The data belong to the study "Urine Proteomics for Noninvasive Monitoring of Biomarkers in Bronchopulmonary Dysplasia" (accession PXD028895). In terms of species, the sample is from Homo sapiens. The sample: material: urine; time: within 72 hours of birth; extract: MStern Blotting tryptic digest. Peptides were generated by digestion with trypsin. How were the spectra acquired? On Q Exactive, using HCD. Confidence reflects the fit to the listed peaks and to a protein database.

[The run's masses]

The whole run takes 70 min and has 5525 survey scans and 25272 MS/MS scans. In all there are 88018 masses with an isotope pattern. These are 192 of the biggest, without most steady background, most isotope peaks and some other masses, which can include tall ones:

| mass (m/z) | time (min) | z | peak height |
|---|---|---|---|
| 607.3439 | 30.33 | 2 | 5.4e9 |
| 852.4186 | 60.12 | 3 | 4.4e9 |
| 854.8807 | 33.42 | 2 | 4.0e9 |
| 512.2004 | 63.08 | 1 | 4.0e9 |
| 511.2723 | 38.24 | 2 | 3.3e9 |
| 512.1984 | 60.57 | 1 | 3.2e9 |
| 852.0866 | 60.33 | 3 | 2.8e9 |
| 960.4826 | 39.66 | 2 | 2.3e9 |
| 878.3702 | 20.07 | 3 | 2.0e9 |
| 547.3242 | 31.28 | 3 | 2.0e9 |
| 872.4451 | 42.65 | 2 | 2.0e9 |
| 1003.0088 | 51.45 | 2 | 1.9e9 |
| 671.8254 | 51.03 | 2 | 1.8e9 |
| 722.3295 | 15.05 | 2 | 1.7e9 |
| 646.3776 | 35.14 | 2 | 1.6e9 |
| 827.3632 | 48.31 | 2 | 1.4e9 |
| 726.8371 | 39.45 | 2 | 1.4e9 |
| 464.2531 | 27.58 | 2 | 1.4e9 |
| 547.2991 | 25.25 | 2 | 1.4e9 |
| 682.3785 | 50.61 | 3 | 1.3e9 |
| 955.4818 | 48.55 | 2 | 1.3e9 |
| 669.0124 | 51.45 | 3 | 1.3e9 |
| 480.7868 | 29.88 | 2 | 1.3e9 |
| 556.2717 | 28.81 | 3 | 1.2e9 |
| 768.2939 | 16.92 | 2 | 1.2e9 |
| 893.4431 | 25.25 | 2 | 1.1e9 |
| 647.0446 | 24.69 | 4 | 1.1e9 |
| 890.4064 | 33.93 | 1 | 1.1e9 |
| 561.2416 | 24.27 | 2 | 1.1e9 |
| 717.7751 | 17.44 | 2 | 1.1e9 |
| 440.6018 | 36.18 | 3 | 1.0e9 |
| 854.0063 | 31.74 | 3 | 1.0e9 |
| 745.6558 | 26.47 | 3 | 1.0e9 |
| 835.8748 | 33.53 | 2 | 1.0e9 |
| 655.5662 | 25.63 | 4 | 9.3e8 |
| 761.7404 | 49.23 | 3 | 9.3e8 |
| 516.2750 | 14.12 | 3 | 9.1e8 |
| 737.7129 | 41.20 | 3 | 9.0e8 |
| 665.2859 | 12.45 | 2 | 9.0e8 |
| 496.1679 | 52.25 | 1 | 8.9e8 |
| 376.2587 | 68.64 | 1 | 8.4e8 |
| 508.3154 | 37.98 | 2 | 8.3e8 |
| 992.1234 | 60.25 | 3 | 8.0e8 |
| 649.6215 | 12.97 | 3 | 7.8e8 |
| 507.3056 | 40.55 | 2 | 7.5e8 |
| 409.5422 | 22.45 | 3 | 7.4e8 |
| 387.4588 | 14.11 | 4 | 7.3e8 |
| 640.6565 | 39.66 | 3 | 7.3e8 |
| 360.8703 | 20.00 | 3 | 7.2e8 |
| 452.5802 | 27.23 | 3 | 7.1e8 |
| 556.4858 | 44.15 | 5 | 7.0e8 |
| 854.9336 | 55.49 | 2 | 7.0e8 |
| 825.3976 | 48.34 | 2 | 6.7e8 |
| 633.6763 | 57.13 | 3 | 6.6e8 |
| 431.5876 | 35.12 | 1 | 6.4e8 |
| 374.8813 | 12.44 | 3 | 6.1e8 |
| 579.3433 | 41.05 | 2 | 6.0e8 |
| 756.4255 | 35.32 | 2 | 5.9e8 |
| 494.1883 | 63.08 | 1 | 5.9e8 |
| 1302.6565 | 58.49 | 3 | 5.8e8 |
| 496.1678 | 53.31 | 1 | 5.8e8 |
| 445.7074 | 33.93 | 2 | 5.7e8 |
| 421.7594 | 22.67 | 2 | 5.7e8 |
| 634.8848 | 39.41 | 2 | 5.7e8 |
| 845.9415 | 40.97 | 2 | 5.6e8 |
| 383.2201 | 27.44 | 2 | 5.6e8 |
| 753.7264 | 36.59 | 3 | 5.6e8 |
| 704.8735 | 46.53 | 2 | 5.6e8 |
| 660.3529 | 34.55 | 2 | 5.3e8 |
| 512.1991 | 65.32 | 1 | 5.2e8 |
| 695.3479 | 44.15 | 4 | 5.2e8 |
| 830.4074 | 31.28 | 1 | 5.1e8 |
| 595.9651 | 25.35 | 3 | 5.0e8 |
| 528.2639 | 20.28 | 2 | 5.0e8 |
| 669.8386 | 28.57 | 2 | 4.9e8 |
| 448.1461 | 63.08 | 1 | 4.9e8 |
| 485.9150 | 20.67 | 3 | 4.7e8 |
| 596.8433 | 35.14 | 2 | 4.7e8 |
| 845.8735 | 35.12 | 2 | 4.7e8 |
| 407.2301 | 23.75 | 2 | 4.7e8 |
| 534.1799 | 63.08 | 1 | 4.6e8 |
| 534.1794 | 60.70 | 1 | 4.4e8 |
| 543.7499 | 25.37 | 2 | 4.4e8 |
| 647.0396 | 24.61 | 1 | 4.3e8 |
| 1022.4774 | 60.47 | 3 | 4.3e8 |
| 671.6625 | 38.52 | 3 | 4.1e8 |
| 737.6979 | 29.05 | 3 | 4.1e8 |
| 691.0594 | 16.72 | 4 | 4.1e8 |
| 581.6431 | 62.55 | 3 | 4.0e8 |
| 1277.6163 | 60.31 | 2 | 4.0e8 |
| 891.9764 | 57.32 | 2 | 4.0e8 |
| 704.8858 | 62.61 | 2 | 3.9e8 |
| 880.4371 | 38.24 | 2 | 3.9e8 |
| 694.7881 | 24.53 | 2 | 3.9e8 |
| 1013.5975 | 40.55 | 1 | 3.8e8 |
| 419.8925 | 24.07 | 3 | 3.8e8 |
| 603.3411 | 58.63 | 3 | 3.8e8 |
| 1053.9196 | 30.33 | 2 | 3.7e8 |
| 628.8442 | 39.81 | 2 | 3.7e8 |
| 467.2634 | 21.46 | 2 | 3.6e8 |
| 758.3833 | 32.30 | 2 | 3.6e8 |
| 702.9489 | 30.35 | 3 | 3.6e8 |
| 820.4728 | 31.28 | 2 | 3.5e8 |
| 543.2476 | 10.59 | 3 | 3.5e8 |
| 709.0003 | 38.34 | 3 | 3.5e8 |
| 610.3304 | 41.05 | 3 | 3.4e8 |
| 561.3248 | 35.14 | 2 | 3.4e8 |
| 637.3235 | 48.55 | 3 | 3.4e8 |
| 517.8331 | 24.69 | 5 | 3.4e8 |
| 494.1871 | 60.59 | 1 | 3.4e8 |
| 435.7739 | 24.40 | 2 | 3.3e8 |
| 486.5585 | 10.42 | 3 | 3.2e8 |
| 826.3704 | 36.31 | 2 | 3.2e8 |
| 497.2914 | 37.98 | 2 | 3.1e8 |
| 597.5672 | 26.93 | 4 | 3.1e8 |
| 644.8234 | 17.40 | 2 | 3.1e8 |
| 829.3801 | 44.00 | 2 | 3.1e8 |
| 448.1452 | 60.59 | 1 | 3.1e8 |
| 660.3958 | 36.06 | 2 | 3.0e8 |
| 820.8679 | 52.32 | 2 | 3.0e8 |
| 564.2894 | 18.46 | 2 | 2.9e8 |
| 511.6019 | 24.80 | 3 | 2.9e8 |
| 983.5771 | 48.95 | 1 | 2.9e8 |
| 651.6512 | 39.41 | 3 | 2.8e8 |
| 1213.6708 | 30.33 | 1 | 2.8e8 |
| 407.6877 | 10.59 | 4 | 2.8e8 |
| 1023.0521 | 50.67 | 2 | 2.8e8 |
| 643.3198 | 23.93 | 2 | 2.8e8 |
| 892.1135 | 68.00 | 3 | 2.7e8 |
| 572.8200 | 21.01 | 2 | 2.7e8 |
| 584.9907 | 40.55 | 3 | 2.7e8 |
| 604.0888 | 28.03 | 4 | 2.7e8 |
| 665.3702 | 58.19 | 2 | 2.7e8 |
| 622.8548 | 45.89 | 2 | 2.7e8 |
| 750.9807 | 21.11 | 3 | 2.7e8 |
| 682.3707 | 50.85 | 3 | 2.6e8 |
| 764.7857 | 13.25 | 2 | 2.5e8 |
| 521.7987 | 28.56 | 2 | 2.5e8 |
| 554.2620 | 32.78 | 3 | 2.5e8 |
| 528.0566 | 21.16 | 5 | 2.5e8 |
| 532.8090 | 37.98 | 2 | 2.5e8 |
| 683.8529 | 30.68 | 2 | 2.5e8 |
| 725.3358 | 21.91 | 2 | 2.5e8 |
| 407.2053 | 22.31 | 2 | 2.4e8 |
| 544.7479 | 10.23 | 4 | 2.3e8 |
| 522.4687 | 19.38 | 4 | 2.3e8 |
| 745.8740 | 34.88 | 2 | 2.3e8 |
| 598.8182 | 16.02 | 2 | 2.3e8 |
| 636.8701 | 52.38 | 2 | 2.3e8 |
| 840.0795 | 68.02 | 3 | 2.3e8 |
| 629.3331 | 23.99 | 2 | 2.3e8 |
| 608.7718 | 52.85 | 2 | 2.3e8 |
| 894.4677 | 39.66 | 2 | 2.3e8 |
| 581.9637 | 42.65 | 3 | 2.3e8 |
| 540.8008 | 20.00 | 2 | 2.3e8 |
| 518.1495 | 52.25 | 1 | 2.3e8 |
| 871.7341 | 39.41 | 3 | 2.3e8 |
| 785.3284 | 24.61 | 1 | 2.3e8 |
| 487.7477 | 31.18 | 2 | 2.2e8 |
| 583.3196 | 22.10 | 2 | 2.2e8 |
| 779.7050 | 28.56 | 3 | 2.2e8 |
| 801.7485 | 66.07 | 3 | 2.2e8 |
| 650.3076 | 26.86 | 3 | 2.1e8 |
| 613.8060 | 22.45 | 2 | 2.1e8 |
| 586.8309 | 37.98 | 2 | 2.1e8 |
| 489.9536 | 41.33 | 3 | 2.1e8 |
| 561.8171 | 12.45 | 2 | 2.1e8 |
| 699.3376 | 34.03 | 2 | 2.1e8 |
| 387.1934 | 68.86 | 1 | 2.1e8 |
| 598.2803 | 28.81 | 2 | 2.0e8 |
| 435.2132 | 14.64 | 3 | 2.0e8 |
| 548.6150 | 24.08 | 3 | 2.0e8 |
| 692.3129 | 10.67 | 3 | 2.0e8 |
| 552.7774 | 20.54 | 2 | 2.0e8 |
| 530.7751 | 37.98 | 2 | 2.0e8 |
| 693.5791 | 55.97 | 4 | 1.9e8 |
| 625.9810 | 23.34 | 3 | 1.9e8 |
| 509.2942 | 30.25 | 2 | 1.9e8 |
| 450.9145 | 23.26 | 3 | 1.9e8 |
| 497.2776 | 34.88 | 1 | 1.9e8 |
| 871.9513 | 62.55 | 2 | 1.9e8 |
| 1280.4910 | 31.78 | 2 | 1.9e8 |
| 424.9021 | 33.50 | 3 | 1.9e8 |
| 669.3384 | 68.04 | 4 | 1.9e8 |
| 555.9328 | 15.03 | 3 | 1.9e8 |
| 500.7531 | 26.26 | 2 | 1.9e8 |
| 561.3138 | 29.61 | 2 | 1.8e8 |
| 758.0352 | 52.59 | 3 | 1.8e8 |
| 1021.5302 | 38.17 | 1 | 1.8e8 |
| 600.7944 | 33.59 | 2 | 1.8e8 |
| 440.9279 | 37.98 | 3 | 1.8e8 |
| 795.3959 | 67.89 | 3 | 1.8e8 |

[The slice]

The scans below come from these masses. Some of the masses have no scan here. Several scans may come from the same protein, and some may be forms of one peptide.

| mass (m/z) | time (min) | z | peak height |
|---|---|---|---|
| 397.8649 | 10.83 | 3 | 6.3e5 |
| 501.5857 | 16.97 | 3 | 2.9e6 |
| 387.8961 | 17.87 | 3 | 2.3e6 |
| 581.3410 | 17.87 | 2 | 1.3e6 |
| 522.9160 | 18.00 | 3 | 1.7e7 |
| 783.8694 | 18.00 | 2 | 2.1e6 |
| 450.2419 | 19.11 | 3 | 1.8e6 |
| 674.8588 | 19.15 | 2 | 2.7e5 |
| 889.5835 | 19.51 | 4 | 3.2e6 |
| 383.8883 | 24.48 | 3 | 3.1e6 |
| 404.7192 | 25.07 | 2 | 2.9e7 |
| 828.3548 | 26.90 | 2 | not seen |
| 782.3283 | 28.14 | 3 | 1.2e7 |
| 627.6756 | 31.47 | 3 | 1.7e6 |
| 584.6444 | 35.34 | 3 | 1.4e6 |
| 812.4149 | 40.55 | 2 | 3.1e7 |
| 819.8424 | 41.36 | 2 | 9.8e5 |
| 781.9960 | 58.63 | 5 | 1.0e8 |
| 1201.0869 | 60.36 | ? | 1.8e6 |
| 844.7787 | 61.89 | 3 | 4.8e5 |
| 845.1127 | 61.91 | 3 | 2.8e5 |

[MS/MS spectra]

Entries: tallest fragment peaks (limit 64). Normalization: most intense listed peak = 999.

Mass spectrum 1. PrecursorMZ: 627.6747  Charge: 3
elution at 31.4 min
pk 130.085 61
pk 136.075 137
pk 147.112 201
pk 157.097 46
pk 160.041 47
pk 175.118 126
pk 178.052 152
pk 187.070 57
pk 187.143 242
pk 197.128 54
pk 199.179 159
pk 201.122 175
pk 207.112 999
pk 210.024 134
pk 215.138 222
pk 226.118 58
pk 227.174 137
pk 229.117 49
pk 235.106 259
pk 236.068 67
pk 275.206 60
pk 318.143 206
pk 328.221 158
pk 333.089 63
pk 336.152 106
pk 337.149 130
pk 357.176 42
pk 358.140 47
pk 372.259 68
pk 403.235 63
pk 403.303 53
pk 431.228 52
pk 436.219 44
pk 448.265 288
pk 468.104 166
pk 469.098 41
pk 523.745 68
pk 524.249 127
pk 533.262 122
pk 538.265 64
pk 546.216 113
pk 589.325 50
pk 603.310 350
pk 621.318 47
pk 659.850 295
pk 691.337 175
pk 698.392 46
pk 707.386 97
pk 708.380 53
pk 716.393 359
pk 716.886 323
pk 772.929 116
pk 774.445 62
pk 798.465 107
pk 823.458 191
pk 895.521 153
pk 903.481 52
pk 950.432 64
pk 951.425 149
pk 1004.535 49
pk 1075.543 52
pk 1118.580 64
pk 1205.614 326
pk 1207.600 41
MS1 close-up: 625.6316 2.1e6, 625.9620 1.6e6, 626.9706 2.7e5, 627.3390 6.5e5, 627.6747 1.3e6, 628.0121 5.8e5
Peak assignments:
* 147.112 = y1
* 275.206 = y2
* 403.303 = y3
* 774.445 = y6
* 903.481 = y7
* 1004.535 = y8
* 1118.580 = y9
* 1205.614 = y10
* 603.310 = y10^2
* 659.850 = y11^2
* 716.393 = y12^2
* 772.929 = y13^2
* 823.458 = y14^2
* 235.106 = b2
* 336.152 = b3
* 130.085 = y1-17
* 707.386 = y12-18^2
* 318.143 = b3-18
* 431.228 = b4-18
* 207.112 = a2
* 187.143 = internal TI-28
* 197.128 = internal TI-18
* 199.179 = internal IL-28
* 201.122 = internal LS
* 215.138 = internal TI
* 227.174 = internal IL
* 328.221 = internal TIL
Top candidate: SFTILLSNTENQEKKK picked at isotope +1
P(correct): 0.99

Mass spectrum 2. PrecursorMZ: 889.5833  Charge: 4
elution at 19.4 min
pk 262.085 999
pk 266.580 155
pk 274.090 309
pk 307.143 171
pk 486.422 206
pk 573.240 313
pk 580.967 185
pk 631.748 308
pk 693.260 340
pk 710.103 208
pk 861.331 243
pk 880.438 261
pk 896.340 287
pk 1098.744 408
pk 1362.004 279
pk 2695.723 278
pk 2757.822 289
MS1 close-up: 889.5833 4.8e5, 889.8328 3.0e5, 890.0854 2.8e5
Peak assignments:
* 307.143 = y2
* 573.240 = y4
* 861.331 = y6
* 631.748 = y10^2
* 1362.004 = y22^2
* 262.085 = b2
Top candidate: TC[+57.0215]PEGSEASHDTC[+57.0215]VDIDEC[+57.0215]ENTDAC[+57.0215]QHEC[+57.0215]K picked at isotope +1
P(correct): 0.60

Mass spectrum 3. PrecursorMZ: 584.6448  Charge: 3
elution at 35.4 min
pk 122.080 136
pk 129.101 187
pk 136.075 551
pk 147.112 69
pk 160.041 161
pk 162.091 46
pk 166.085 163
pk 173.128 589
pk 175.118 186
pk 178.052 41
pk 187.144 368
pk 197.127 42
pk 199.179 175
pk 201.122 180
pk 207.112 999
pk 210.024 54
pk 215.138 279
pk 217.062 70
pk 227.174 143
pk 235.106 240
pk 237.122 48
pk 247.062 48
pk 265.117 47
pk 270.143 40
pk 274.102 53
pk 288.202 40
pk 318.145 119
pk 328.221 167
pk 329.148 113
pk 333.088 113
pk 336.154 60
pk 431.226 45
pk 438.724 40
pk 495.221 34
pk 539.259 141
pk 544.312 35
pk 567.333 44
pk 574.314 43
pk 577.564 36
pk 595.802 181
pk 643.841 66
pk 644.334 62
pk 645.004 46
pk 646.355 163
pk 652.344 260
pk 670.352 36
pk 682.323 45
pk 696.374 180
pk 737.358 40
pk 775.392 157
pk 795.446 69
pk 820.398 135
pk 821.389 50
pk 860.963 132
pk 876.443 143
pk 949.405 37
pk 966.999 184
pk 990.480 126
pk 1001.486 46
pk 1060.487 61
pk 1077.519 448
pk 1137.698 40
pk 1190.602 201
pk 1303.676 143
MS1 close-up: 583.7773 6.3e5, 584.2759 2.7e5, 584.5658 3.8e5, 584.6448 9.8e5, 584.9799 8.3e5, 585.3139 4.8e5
Peak assignments:
* 147.112 = y1
* 646.355 = y5
* 775.392 = y6
* 876.443 = y7
* 438.724 = y7^2
* 990.480 = y8
* 1077.519 = y9
* 539.259 = y9^2
* 1190.602 = y10
* 595.802 = y10^2
* 1303.676 = y11
* 652.344 = y11^2
* 235.106 = b2
* 336.154 = b3
* 129.101 = y1-18
* 1060.487 = y9-17
* 643.841 = y11-17^2
* 318.145 = b3-18
* 431.226 = b4-18
* 544.312 = b5-18
* 207.112 = a2
* 173.128 = internal LS-28
* 187.144 = internal TI-28
* 197.127 = internal TI-18
* 199.179 = internal IL-28
* 201.122 = internal LS
* 215.138 = internal TI
* 227.174 = internal IL
* 328.221 = internal TIL
Top candidate: SFTILLSNTENQEKK
P(correct): 0.99

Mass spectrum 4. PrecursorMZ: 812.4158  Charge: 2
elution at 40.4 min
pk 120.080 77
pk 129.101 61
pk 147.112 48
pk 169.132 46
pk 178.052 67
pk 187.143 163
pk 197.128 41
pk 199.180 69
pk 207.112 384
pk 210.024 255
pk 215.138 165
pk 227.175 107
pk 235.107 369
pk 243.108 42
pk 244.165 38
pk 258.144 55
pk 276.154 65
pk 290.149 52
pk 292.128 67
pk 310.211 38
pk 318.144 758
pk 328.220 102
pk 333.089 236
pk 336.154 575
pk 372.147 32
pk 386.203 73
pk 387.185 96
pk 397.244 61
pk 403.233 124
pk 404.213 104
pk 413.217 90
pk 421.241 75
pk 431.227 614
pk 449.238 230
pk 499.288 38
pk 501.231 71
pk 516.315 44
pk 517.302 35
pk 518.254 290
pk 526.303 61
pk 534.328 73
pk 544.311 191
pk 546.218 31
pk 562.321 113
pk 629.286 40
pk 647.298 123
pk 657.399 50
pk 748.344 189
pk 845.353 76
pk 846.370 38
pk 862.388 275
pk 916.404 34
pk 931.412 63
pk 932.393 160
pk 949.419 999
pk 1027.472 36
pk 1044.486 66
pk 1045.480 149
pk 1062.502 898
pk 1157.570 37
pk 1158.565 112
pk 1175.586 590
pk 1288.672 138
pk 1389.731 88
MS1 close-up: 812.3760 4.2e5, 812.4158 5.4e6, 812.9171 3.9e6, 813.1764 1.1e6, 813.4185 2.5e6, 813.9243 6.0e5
Relative to scan 3, this peptide measures about 128.10 Da lighter. Shared peaks include scan 3's b2, b3 and y1. Shifted by that mass: that scan's y5 to 518.254 (y4 here), y6 to 647.298 (y5 here), y7 to 748.344 (y6 here), y8 to 862.388 (y7 here), y9 to 949.419 (y8 here).
Peak assignments:
* 147.112 = y1
* 276.154 = y2
* 404.213 = y3
* 518.254 = y4
* 647.298 = y5
* 748.344 = y6
* 862.388 = y7
* 949.419 = y8
* 1062.502 = y9
* 1175.586 = y10
* 1288.672 = y11
* 235.107 = b2
* 336.154 = b3
* 449.238 = b4
* 562.321 = b5
* 129.101 = y1-18
* 258.144 = y2-18
* 386.203 = y3-18
* 387.185 = y3-17
* 501.231 = y4-17
* 629.286 = y5-18
* 845.353 = y7-17
* 931.412 = y8-18
* 932.393 = y8-17
* 1044.486 = y9-18
* 1045.480 = y9-17
* 1157.570 = y10-18
* 1158.565 = y10-17
* 318.144 = b3-18
* 431.227 = b4-18
* 544.311 = b5-18
* 657.399 = b6-18
* 207.112 = a2
* 421.241 = a4
* 534.328 = a5
* 187.143 = internal TI-28
* 197.128 = internal TI-18
* 199.180 = internal IL-28
* 215.138 = internal TI
* 227.175 = internal IL
* 243.108 = internal NQ
* 310.211 = internal TIL-18
* 328.220 = internal TIL
* 372.147 = internal ENQ
* 120.080 = imm(F)
Top candidate: SFTILLSNTENQEK
P(correct): 0.99

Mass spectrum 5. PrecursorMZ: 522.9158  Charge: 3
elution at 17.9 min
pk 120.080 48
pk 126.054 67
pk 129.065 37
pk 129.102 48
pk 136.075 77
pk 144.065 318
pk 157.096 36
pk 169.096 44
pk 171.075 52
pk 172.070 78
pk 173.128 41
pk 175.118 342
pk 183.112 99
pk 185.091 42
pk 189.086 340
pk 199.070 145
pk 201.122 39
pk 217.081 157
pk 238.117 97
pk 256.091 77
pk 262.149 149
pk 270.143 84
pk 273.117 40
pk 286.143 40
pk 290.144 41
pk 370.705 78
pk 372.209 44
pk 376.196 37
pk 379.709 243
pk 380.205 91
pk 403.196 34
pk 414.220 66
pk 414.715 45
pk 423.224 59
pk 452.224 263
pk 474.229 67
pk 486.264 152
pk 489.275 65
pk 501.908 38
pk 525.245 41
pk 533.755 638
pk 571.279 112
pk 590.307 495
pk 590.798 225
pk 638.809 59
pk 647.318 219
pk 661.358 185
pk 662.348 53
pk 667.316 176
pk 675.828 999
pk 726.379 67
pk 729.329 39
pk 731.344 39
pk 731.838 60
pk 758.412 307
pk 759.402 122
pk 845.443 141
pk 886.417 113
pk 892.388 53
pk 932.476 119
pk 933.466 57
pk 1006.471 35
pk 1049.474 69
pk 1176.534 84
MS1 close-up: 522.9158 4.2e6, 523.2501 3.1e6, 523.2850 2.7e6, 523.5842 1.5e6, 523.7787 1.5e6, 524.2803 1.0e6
Peak assignments:
* 175.118 = y1
* 290.144 = y2
* 486.264 = y4
* 372.209 = y6^2
* 452.224 = y7^2
* 533.755 = y8^2
* 647.318 = y10^2
* 675.828 = y11^2
* 217.081 = b2
* 273.117 = y2-17
* 726.379 = y6-17
* 886.417 = y7-17
* 1049.474 = y8-17
* 525.245 = y8-17^2
* 638.809 = y10-17^2
* 667.316 = y11-17^2
* 199.070 = b2-18
* 256.091 = b3-18
* 189.086 = a2
* 172.070 = internal GN
* 136.075 = imm(Y)
Top candidate: DTGNLYC[+57.0215]TRPVDR
P(correct): 0.99

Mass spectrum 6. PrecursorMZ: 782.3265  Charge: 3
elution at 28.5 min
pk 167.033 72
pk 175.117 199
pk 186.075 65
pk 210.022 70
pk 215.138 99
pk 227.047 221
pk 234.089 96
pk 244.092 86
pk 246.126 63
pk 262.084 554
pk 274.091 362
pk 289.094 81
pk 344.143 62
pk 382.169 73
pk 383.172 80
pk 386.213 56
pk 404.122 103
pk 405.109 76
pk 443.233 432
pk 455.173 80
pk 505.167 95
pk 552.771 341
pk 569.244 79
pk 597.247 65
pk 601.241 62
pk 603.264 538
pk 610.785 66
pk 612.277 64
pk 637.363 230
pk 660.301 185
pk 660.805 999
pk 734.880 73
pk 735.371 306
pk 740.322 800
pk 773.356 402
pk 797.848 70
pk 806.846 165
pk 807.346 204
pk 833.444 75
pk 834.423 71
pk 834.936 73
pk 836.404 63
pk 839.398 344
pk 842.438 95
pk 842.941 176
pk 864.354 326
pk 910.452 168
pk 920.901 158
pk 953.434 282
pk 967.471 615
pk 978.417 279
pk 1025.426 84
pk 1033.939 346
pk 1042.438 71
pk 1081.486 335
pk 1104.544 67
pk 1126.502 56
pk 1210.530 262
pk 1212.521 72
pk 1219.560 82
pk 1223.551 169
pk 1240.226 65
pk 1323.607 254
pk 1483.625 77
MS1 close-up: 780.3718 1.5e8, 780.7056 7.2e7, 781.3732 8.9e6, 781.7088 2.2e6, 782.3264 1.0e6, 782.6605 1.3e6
Peak assignments:
* 175.117 = y1
* 386.213 = y3
* 443.233 = y4
* 603.264 = y5
* 740.322 = y6
* 839.398 = y7
* 953.434 = y8
* 1081.486 = y9
* 1210.530 = y10
* 1323.607 = y11
* 1483.625 = y12
* 806.846 = y13^2
* 864.354 = y14^2
* 920.901 = y15^2
* 978.417 = y16^2
* 1042.438 = y17^2
* 262.084 = b2
* 505.167 = b4
* 597.247 = y10-17^2
* 797.848 = y13-18^2
* 1033.939 = y17-17^2
* 234.089 = a2
* 244.092 = internal QD
* 289.094 = internal C[+57.0215]Q
* 344.143 = internal DID
* 404.122 = internal C[+57.0215]QD
* 807.346 = y13^2 13C
Top candidate: TC[+57.0215]QDIDEC[+57.0215]LEQNVHC[+57.0215]GPNR
P(correct): 0.99

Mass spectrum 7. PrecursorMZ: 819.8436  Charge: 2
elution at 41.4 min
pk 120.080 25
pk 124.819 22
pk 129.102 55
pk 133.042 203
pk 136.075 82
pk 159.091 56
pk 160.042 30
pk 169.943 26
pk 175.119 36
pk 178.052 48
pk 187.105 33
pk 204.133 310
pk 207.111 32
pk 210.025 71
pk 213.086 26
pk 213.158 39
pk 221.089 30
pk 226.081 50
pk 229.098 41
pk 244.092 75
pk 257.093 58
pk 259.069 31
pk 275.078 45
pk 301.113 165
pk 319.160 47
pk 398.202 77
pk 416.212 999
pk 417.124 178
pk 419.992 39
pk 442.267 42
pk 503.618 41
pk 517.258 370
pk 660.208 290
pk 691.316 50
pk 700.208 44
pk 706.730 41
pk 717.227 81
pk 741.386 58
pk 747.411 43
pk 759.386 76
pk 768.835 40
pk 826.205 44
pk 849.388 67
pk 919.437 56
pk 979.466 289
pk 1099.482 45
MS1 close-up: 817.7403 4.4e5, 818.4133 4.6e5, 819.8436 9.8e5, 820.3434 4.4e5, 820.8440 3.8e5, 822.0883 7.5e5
Peak assignments:
* 204.133 = y2
* 319.160 = y3
* 416.212 = y4
* 517.258 = y5
* 759.386 = y7
* 979.466 = y9
* 257.093 = b2
* 417.124 = b3
* 660.208 = b5
* 717.227 = b6
* 129.102 = y1-18
* 187.105 = y2-17
* 398.202 = y4-18
* 700.208 = b6-17
* 229.098 = a2
* 213.086 = internal PD
* 221.089 = internal GY
* 226.081 = internal NE-18
* 244.092 = internal NE
* 275.078 = internal C[+57.0215]N
* 301.113 = internal NEG
* 133.042 = imm(C(cam))
* 136.075 = imm(Y)
Top candidate: C[+39.9949]LC[+57.0215]NEGYELTPDGK
P(correct): 0.75

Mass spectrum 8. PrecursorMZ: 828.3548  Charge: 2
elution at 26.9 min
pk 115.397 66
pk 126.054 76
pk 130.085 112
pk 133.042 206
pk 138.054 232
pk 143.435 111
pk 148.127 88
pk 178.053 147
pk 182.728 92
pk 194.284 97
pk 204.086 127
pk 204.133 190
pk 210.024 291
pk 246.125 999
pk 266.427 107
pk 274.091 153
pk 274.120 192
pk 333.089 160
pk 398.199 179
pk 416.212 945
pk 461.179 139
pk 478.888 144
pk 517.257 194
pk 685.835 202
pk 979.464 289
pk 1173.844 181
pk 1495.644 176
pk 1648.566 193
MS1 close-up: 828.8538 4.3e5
Peak assignments:
* 204.133 = y2
* 416.212 = y4
* 517.257 = y5
* 979.464 = y9
* 274.120 = b2
* 130.085 = y1-17
* 398.199 = y4-18
* 133.042 = a1
* 246.125 = a2
Top candidate: C[+57.0215]LC[+57.0215]NEGYELTPDGK
P(correct): 0.90

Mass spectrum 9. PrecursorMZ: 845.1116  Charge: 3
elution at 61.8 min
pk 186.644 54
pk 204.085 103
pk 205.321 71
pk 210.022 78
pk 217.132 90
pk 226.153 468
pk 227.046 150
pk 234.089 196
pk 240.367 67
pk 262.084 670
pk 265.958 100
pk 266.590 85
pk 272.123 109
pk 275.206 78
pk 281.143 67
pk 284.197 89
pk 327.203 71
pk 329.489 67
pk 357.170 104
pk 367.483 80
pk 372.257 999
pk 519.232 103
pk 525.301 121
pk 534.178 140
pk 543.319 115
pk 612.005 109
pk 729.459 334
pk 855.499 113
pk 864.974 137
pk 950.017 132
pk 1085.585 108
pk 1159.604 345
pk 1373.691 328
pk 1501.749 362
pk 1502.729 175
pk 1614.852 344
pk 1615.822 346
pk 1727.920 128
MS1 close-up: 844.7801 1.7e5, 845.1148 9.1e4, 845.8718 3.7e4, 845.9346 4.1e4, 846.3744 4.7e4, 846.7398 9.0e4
Peak assignments:
* 275.206 = y2
* 372.257 = y3
* 729.459 = y6
* 1159.604 = y10
* 1373.691 = y12
* 1501.749 = y13
* 1614.852 = y14
* 1727.920 = y15
* 262.084 = b2
* 234.089 = a2
* 226.153 = internal PK
* 284.197 = internal LGI
Top candidate: TC[+57.0215]TGTLGIILQDVNDNSPFIPKK picked at isotope +2
P(correct): 0.65
Not ruled out: TC[+57.0215]TGTLGIILQ[+0.9840]DVNDNSPFIPKK picked at isotope +1, probability 0.25
The 1 Da shift has two readings: isotope or deamidation.

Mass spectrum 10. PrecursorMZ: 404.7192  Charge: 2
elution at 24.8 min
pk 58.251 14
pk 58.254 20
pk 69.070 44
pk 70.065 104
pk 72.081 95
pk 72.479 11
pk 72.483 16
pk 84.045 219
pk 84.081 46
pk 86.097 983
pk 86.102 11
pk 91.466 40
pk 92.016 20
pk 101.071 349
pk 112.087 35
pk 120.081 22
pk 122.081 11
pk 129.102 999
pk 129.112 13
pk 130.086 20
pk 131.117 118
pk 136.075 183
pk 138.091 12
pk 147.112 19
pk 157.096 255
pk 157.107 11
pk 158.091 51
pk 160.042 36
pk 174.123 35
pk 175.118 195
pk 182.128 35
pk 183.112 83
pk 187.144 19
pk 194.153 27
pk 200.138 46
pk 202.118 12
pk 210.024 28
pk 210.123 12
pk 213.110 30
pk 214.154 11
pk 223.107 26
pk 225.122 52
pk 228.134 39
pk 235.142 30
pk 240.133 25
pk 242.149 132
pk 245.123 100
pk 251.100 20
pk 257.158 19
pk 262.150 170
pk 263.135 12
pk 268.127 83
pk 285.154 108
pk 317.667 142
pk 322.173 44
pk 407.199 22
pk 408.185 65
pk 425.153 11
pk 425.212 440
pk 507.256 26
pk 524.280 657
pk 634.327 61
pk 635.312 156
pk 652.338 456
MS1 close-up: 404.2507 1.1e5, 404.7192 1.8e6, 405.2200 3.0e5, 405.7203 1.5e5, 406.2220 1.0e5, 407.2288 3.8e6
Peak assignments:
* 175.118 = y1
* 262.150 = y2
* 425.212 = y3
* 524.280 = y4
* 652.338 = y5
* 157.096 = b2
* 285.154 = b3
* 157.107 = y1-18
* 158.091 = y1-17
* 245.123 = y2-17
* 407.199 = y3-18
* 408.185 = y3-17
* 507.256 = y4-17
* 635.312 = y5-17
* 317.667 = y5-18^2
* 268.127 = b3-17
* 129.102 = a2
* 257.158 = a3
* 200.138 = internal QV-28
* 223.107 = internal YS-28
* 228.134 = internal QV
* 251.100 = internal YS
* 72.081 = imm(V)
* 84.045 = imm(Q-17)
* 101.071 = imm(Q)
* 112.087 = imm(R-17)
* 129.112 = imm(R)
* 136.075 = imm(Y)
Top candidate: VGQVYSR
P(correct): 0.45
Not ruled out: VGQYVSR, probability 0.25
The order of two neighbouring residues is in doubt.

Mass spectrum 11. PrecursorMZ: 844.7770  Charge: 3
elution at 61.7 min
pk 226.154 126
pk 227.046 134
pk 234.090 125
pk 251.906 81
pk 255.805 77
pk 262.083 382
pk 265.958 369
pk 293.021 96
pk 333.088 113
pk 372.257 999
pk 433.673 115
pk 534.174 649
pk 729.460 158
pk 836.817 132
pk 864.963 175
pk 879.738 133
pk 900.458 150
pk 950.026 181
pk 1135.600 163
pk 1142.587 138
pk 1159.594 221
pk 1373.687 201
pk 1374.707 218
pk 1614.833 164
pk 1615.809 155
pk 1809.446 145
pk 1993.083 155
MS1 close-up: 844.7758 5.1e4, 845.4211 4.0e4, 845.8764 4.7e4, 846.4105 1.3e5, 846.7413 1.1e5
Peak assignments:
* 372.257 = y3
* 729.460 = y6
* 1159.594 = y10
* 1373.687 = y12
* 1614.833 = y14
* 262.083 = b2
* 1993.083 = y18-18
* 234.090 = a2
* 226.154 = internal PK
Top candidate: TC[+57.0215]TGTLGIILQDVNDNSPFIPKK picked at isotope +1
P(correct): 0.90

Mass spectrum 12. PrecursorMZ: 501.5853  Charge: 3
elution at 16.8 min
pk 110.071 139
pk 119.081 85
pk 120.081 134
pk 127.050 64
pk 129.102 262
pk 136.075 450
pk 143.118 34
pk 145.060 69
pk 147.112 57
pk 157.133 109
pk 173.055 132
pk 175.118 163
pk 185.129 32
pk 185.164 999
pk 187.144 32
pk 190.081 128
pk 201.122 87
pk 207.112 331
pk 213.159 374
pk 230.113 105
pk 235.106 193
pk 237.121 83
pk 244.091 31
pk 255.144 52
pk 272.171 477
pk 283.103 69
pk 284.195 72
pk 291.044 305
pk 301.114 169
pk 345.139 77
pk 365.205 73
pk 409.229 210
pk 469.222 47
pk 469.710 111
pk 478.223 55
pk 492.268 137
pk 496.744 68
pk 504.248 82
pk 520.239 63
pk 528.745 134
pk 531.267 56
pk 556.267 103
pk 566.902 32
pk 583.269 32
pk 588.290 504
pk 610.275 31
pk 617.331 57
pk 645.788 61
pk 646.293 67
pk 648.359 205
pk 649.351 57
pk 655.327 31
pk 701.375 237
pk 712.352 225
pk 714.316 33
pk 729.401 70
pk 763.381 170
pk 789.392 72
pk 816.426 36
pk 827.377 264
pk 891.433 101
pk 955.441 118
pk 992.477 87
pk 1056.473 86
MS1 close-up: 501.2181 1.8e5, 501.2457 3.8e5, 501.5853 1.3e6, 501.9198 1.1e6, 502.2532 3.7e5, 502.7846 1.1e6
Peak assignments:
* 175.118 = y1
* 272.171 = y2
* 409.229 = y3
* 556.267 = y4
* 655.327 = y5
* 712.352 = y6
* 827.377 = y7
* 955.441 = y8
* 478.223 = y8^2
* 1056.473 = y9
* 528.745 = y9^2
* 610.275 = y10^2
* 645.788 = y11^2
* 213.159 = b2
* 284.195 = b3
* 255.144 = y2-17
* 492.268 = y4-64
* 648.359 = y6-64
* 763.381 = y7-64
* 891.433 = y8-64
* 469.222 = y8-18^2
* 469.710 = y8-17^2
* 496.744 = y9-64^2
* 520.239 = y9-17^2
* 185.164 = a2
* 207.112 = internal AY-28
* 230.113 = internal TQ
* 235.106 = internal AY
* 244.091 = internal QD
* 345.139 = internal TQD
* 110.071 = imm(H)
* 136.075 = imm(Y)
* 646.293 = y11^2 13C
Top candidate: LVAYTQDGVM[+15.9949]HPR
P(correct): 0.99
Another precursor seems to contribute: DGQIGC[+57.0215]VPR [z=2] - b2 173.055, b3 301.114, y4 531.267, y5 588.290, y6 701.375

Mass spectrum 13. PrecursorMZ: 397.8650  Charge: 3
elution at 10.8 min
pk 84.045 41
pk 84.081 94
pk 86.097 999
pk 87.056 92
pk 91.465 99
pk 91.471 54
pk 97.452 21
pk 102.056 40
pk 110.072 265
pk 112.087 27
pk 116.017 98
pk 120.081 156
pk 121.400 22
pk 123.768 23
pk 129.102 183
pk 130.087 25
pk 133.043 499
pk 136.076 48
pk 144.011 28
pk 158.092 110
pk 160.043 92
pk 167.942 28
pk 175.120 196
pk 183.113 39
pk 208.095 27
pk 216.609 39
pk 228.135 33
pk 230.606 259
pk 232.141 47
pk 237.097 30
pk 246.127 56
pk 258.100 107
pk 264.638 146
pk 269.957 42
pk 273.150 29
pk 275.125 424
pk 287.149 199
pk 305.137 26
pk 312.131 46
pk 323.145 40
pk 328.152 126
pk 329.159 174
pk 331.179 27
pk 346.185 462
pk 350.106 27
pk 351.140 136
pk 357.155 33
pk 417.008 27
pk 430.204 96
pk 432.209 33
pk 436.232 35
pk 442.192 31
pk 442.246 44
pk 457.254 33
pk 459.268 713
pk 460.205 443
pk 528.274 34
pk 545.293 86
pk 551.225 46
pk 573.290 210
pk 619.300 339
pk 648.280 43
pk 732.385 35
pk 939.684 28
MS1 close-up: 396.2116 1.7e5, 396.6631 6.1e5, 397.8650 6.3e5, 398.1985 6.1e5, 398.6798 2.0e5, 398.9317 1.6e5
Peak assignments:
* 175.120 = y1
* 232.141 = y2
* 346.185 = y3
* 459.268 = y4
* 619.300 = y5
* 732.385 = y6
* 275.125 = b2
* 460.205 = b4
* 230.606 = b4^2
* 573.290 = b5
* 287.149 = b5^2
* 158.092 = y1-17
* 329.159 = y3-17
* 442.246 = y4-17
* 328.152 = b3-18
* 442.192 = b4-18
* 432.209 = a4
* 545.293 = a5
* 228.135 = internal NL
* 323.145 = internal HAN
* 436.232 = internal HANL
* 86.097 = imm(L/I)
* 87.056 = imm(N)
* 110.072 = imm(H)
* 112.087 = imm(R-17)
* 133.043 = imm(C(cam))
Top candidate: HHANLC[+57.0215]LNGR
P(correct): 0.99

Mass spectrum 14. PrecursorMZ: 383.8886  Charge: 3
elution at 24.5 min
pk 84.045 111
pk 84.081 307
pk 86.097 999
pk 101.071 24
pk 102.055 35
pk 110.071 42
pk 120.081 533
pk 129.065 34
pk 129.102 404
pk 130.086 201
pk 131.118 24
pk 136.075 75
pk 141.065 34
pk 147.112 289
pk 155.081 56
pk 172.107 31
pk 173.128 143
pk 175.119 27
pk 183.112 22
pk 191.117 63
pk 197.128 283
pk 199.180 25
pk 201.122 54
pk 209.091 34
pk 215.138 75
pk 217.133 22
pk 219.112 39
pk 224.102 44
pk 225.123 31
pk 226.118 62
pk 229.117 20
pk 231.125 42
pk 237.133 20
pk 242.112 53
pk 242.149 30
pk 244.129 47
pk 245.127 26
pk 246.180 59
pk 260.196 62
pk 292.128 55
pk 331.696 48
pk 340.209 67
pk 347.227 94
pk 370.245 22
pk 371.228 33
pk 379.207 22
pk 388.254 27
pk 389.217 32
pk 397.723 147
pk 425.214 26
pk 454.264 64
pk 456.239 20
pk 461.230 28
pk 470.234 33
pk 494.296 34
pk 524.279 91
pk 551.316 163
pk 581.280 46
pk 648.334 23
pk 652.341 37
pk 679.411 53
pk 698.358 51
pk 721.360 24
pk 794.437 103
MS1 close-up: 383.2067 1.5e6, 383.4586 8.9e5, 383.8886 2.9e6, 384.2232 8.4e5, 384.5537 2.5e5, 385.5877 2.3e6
Peak assignments:
* 147.112 = y1
* 260.196 = y2
* 388.254 = y3
* 551.316 = y4
* 679.411 = y5
* 340.209 = y5^2
* 794.437 = y6
* 397.723 = y6^2
* 454.264 = y7^2
* 129.102 = y1-18
* 130.086 = y1-17
* 370.245 = y3-18
* 371.228 = y3-17
* 331.696 = y5-17^2
* 225.123 = b2-18
* 102.055 = a1
* 215.138 = a2
* 201.122 = internal ID-28
* 229.117 = internal ID
* 242.149 = internal QL
* 244.129 = internal DK
* 292.128 = internal YQ
* 84.045 = imm(E-18)
* 84.081 = imm(K-17)
* 86.097 = imm(L/I)
* 101.071 = imm(Q)
* 136.075 = imm(Y)
Top candidate: ELIDKYQLK
P(correct): 0.99

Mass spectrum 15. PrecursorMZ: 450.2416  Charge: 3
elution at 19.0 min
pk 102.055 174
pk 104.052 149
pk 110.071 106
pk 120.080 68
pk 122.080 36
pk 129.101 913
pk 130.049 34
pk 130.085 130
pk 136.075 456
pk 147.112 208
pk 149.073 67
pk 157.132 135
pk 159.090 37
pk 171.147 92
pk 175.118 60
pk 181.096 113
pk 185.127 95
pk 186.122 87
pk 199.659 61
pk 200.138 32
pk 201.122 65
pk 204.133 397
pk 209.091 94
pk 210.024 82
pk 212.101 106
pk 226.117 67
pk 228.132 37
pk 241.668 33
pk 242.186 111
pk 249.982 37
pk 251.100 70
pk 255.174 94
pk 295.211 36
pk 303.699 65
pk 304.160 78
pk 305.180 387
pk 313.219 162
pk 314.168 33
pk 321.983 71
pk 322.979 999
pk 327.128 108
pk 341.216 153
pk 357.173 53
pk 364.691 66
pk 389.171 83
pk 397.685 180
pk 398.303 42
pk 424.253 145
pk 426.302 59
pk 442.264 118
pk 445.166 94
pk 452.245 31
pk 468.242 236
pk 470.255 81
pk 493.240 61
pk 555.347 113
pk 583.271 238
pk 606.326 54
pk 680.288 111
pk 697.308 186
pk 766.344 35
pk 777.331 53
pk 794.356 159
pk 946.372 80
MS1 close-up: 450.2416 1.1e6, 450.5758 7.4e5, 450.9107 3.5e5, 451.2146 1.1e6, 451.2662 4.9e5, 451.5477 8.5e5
Peak assignments:
* 147.112 = y1
* 204.133 = y2
* 305.180 = y3
* 468.242 = y4
* 583.271 = y5
* 697.308 = y6
* 794.356 = y7
* 397.685 = y7^2
* 242.186 = b2
* 313.219 = b3
* 426.302 = b4
* 555.347 = b5
* 129.101 = y1-18
* 130.085 = y1-17
* 186.122 = y2-18
* 680.288 = y6-17
* 777.331 = y7-17
* 389.171 = y7-17^2
* 295.211 = b3-18
* 314.168 = internal AIE
* 327.128 = internal PND
* 442.264 = internal KAIE
* 102.055 = imm(E)
* 136.075 = imm(Y)
Top candidate: LKAIEPNDYTGK
P(correct): 0.99

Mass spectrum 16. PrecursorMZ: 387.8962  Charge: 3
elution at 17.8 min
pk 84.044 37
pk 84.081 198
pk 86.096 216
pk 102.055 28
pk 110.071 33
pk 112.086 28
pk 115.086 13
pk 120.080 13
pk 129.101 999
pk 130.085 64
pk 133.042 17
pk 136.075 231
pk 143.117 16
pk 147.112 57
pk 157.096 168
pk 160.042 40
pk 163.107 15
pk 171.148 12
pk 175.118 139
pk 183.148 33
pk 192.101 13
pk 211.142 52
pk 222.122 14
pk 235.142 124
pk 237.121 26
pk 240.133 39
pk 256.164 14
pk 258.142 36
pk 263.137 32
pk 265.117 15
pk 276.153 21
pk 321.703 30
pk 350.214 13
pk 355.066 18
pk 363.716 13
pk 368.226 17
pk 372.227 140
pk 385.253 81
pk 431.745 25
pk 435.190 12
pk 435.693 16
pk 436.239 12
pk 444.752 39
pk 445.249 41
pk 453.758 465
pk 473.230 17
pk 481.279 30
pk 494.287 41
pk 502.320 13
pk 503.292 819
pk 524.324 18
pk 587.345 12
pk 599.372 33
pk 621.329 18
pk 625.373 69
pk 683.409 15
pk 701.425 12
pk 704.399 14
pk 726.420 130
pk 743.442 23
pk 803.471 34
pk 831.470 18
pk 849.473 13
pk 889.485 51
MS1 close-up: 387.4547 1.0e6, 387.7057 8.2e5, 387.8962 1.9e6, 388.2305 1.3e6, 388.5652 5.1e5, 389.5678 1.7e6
Peak assignments:
* 175.118 = y1
* 385.253 = y3
* 321.703 = y5^2
* 743.442 = y6
* 372.227 = y6^2
* 453.758 = y7^2
* 503.292 = y8^2
* 157.096 = b2
* 256.164 = b3
* 368.226 = y3-17
* 524.324 = y4-17
* 625.373 = y5-17
* 726.420 = y6-17
* 363.716 = y6-17^2
* 889.485 = y7-17
* 444.752 = y7-18^2
* 445.249 = y7-17^2
* 129.101 = a2
* 183.148 = internal PL-28
* 211.142 = internal PL
* 235.142 = internal VY-28
* 237.121 = internal YT-28
* 263.137 = internal VY
* 265.117 = internal YT
* 86.096 = imm(L/I)
* 112.086 = imm(R-17)
* 136.075 = imm(Y)
Top candidate: GVVYTTRPLR
P(correct): 0.99

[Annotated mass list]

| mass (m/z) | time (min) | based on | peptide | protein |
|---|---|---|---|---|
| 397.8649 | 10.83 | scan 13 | HHANLC[+57.0215]LNGR | FBN2 |
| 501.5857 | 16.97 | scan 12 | LVAYTQDGVM[+15.9949]HPR | HMCN1 |
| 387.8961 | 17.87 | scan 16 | GVVYTTRPLR | HMCN1 |
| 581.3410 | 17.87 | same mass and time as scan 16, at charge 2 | GVVYTTRPLR | HMCN1 |
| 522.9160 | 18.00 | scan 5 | DTGNLYC[+57.0215]TRPVDR | DSC2 |
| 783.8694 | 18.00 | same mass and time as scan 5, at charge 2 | DTGNLYC[+57.0215]TRPVDR | DSC2 |
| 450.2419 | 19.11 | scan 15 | LKAIEPNDYTGK | GGCT |
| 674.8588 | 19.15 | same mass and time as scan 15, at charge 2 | LKAIEPNDYTGK | GGCT |
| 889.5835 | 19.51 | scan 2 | TC[+57.0215]PEGSEASHDTC[+57.0215]VDIDEC[+57.0215]ENTDAC[+57.0215]QHEC[+57.0215]K picked at isotope +1 (uncertain) | HMCN1, if the peptide is right |
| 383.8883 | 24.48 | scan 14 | ELIDKYQLK | DSC2 |
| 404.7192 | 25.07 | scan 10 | VGQVYSR (only a guess) | - |
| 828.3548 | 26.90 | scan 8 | C[+57.0215]LC[+57.0215]NEGYELTPDGK | FBN2 |
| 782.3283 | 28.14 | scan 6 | TC[+57.0215]QDIDEC[+57.0215]LEQNVHC[+57.0215]GPNR | HMCN1 |
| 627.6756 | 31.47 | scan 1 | SFTILLSNTENQEKKK picked at isotope +1 | DSC2 |
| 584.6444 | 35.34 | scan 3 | SFTILLSNTENQEKK | DSC2 |
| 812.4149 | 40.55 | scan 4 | SFTILLSNTENQEK | DSC2 |
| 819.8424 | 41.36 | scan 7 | C[+39.9949]LC[+57.0215]NEGYELTPDGK (uncertain) | FBN2, if the peptide is right |
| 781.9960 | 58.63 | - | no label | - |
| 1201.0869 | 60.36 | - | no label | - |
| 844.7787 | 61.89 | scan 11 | TC[+57.0215]TGTLGIILQDVNDNSPFIPKK picked at isotope +1 | DSC2 |
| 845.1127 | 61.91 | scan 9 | TC[+57.0215]TGTLGIILQDVNDNSPFIPKK picked at isotope +2 (uncertain) | DSC2 |

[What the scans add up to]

- Scans 1, 3, 4, 5, 9, 11 and 14: 6 peptides of Desmocollin-2 (DSC2, Q02487). These scans cover residues 93-108, 191-203, 314-322 and 558-580 of its 901 residues.
- Scans 6, 12 and 16: 3 peptides of Hemicentin-1 (HMCN1, Q96RW7). These scans cover residues 5469-5487, 5554-5566 and 5589-5598 of its 5635 residues. Scan 2 may belong here too.
- Scans 8 and 13: 2 peptides of Fibrillin-2 (FBN2, P35556). These scans cover residues 500-509 and 1999-2012 of its 2912 residues. Scan 7 may belong here too.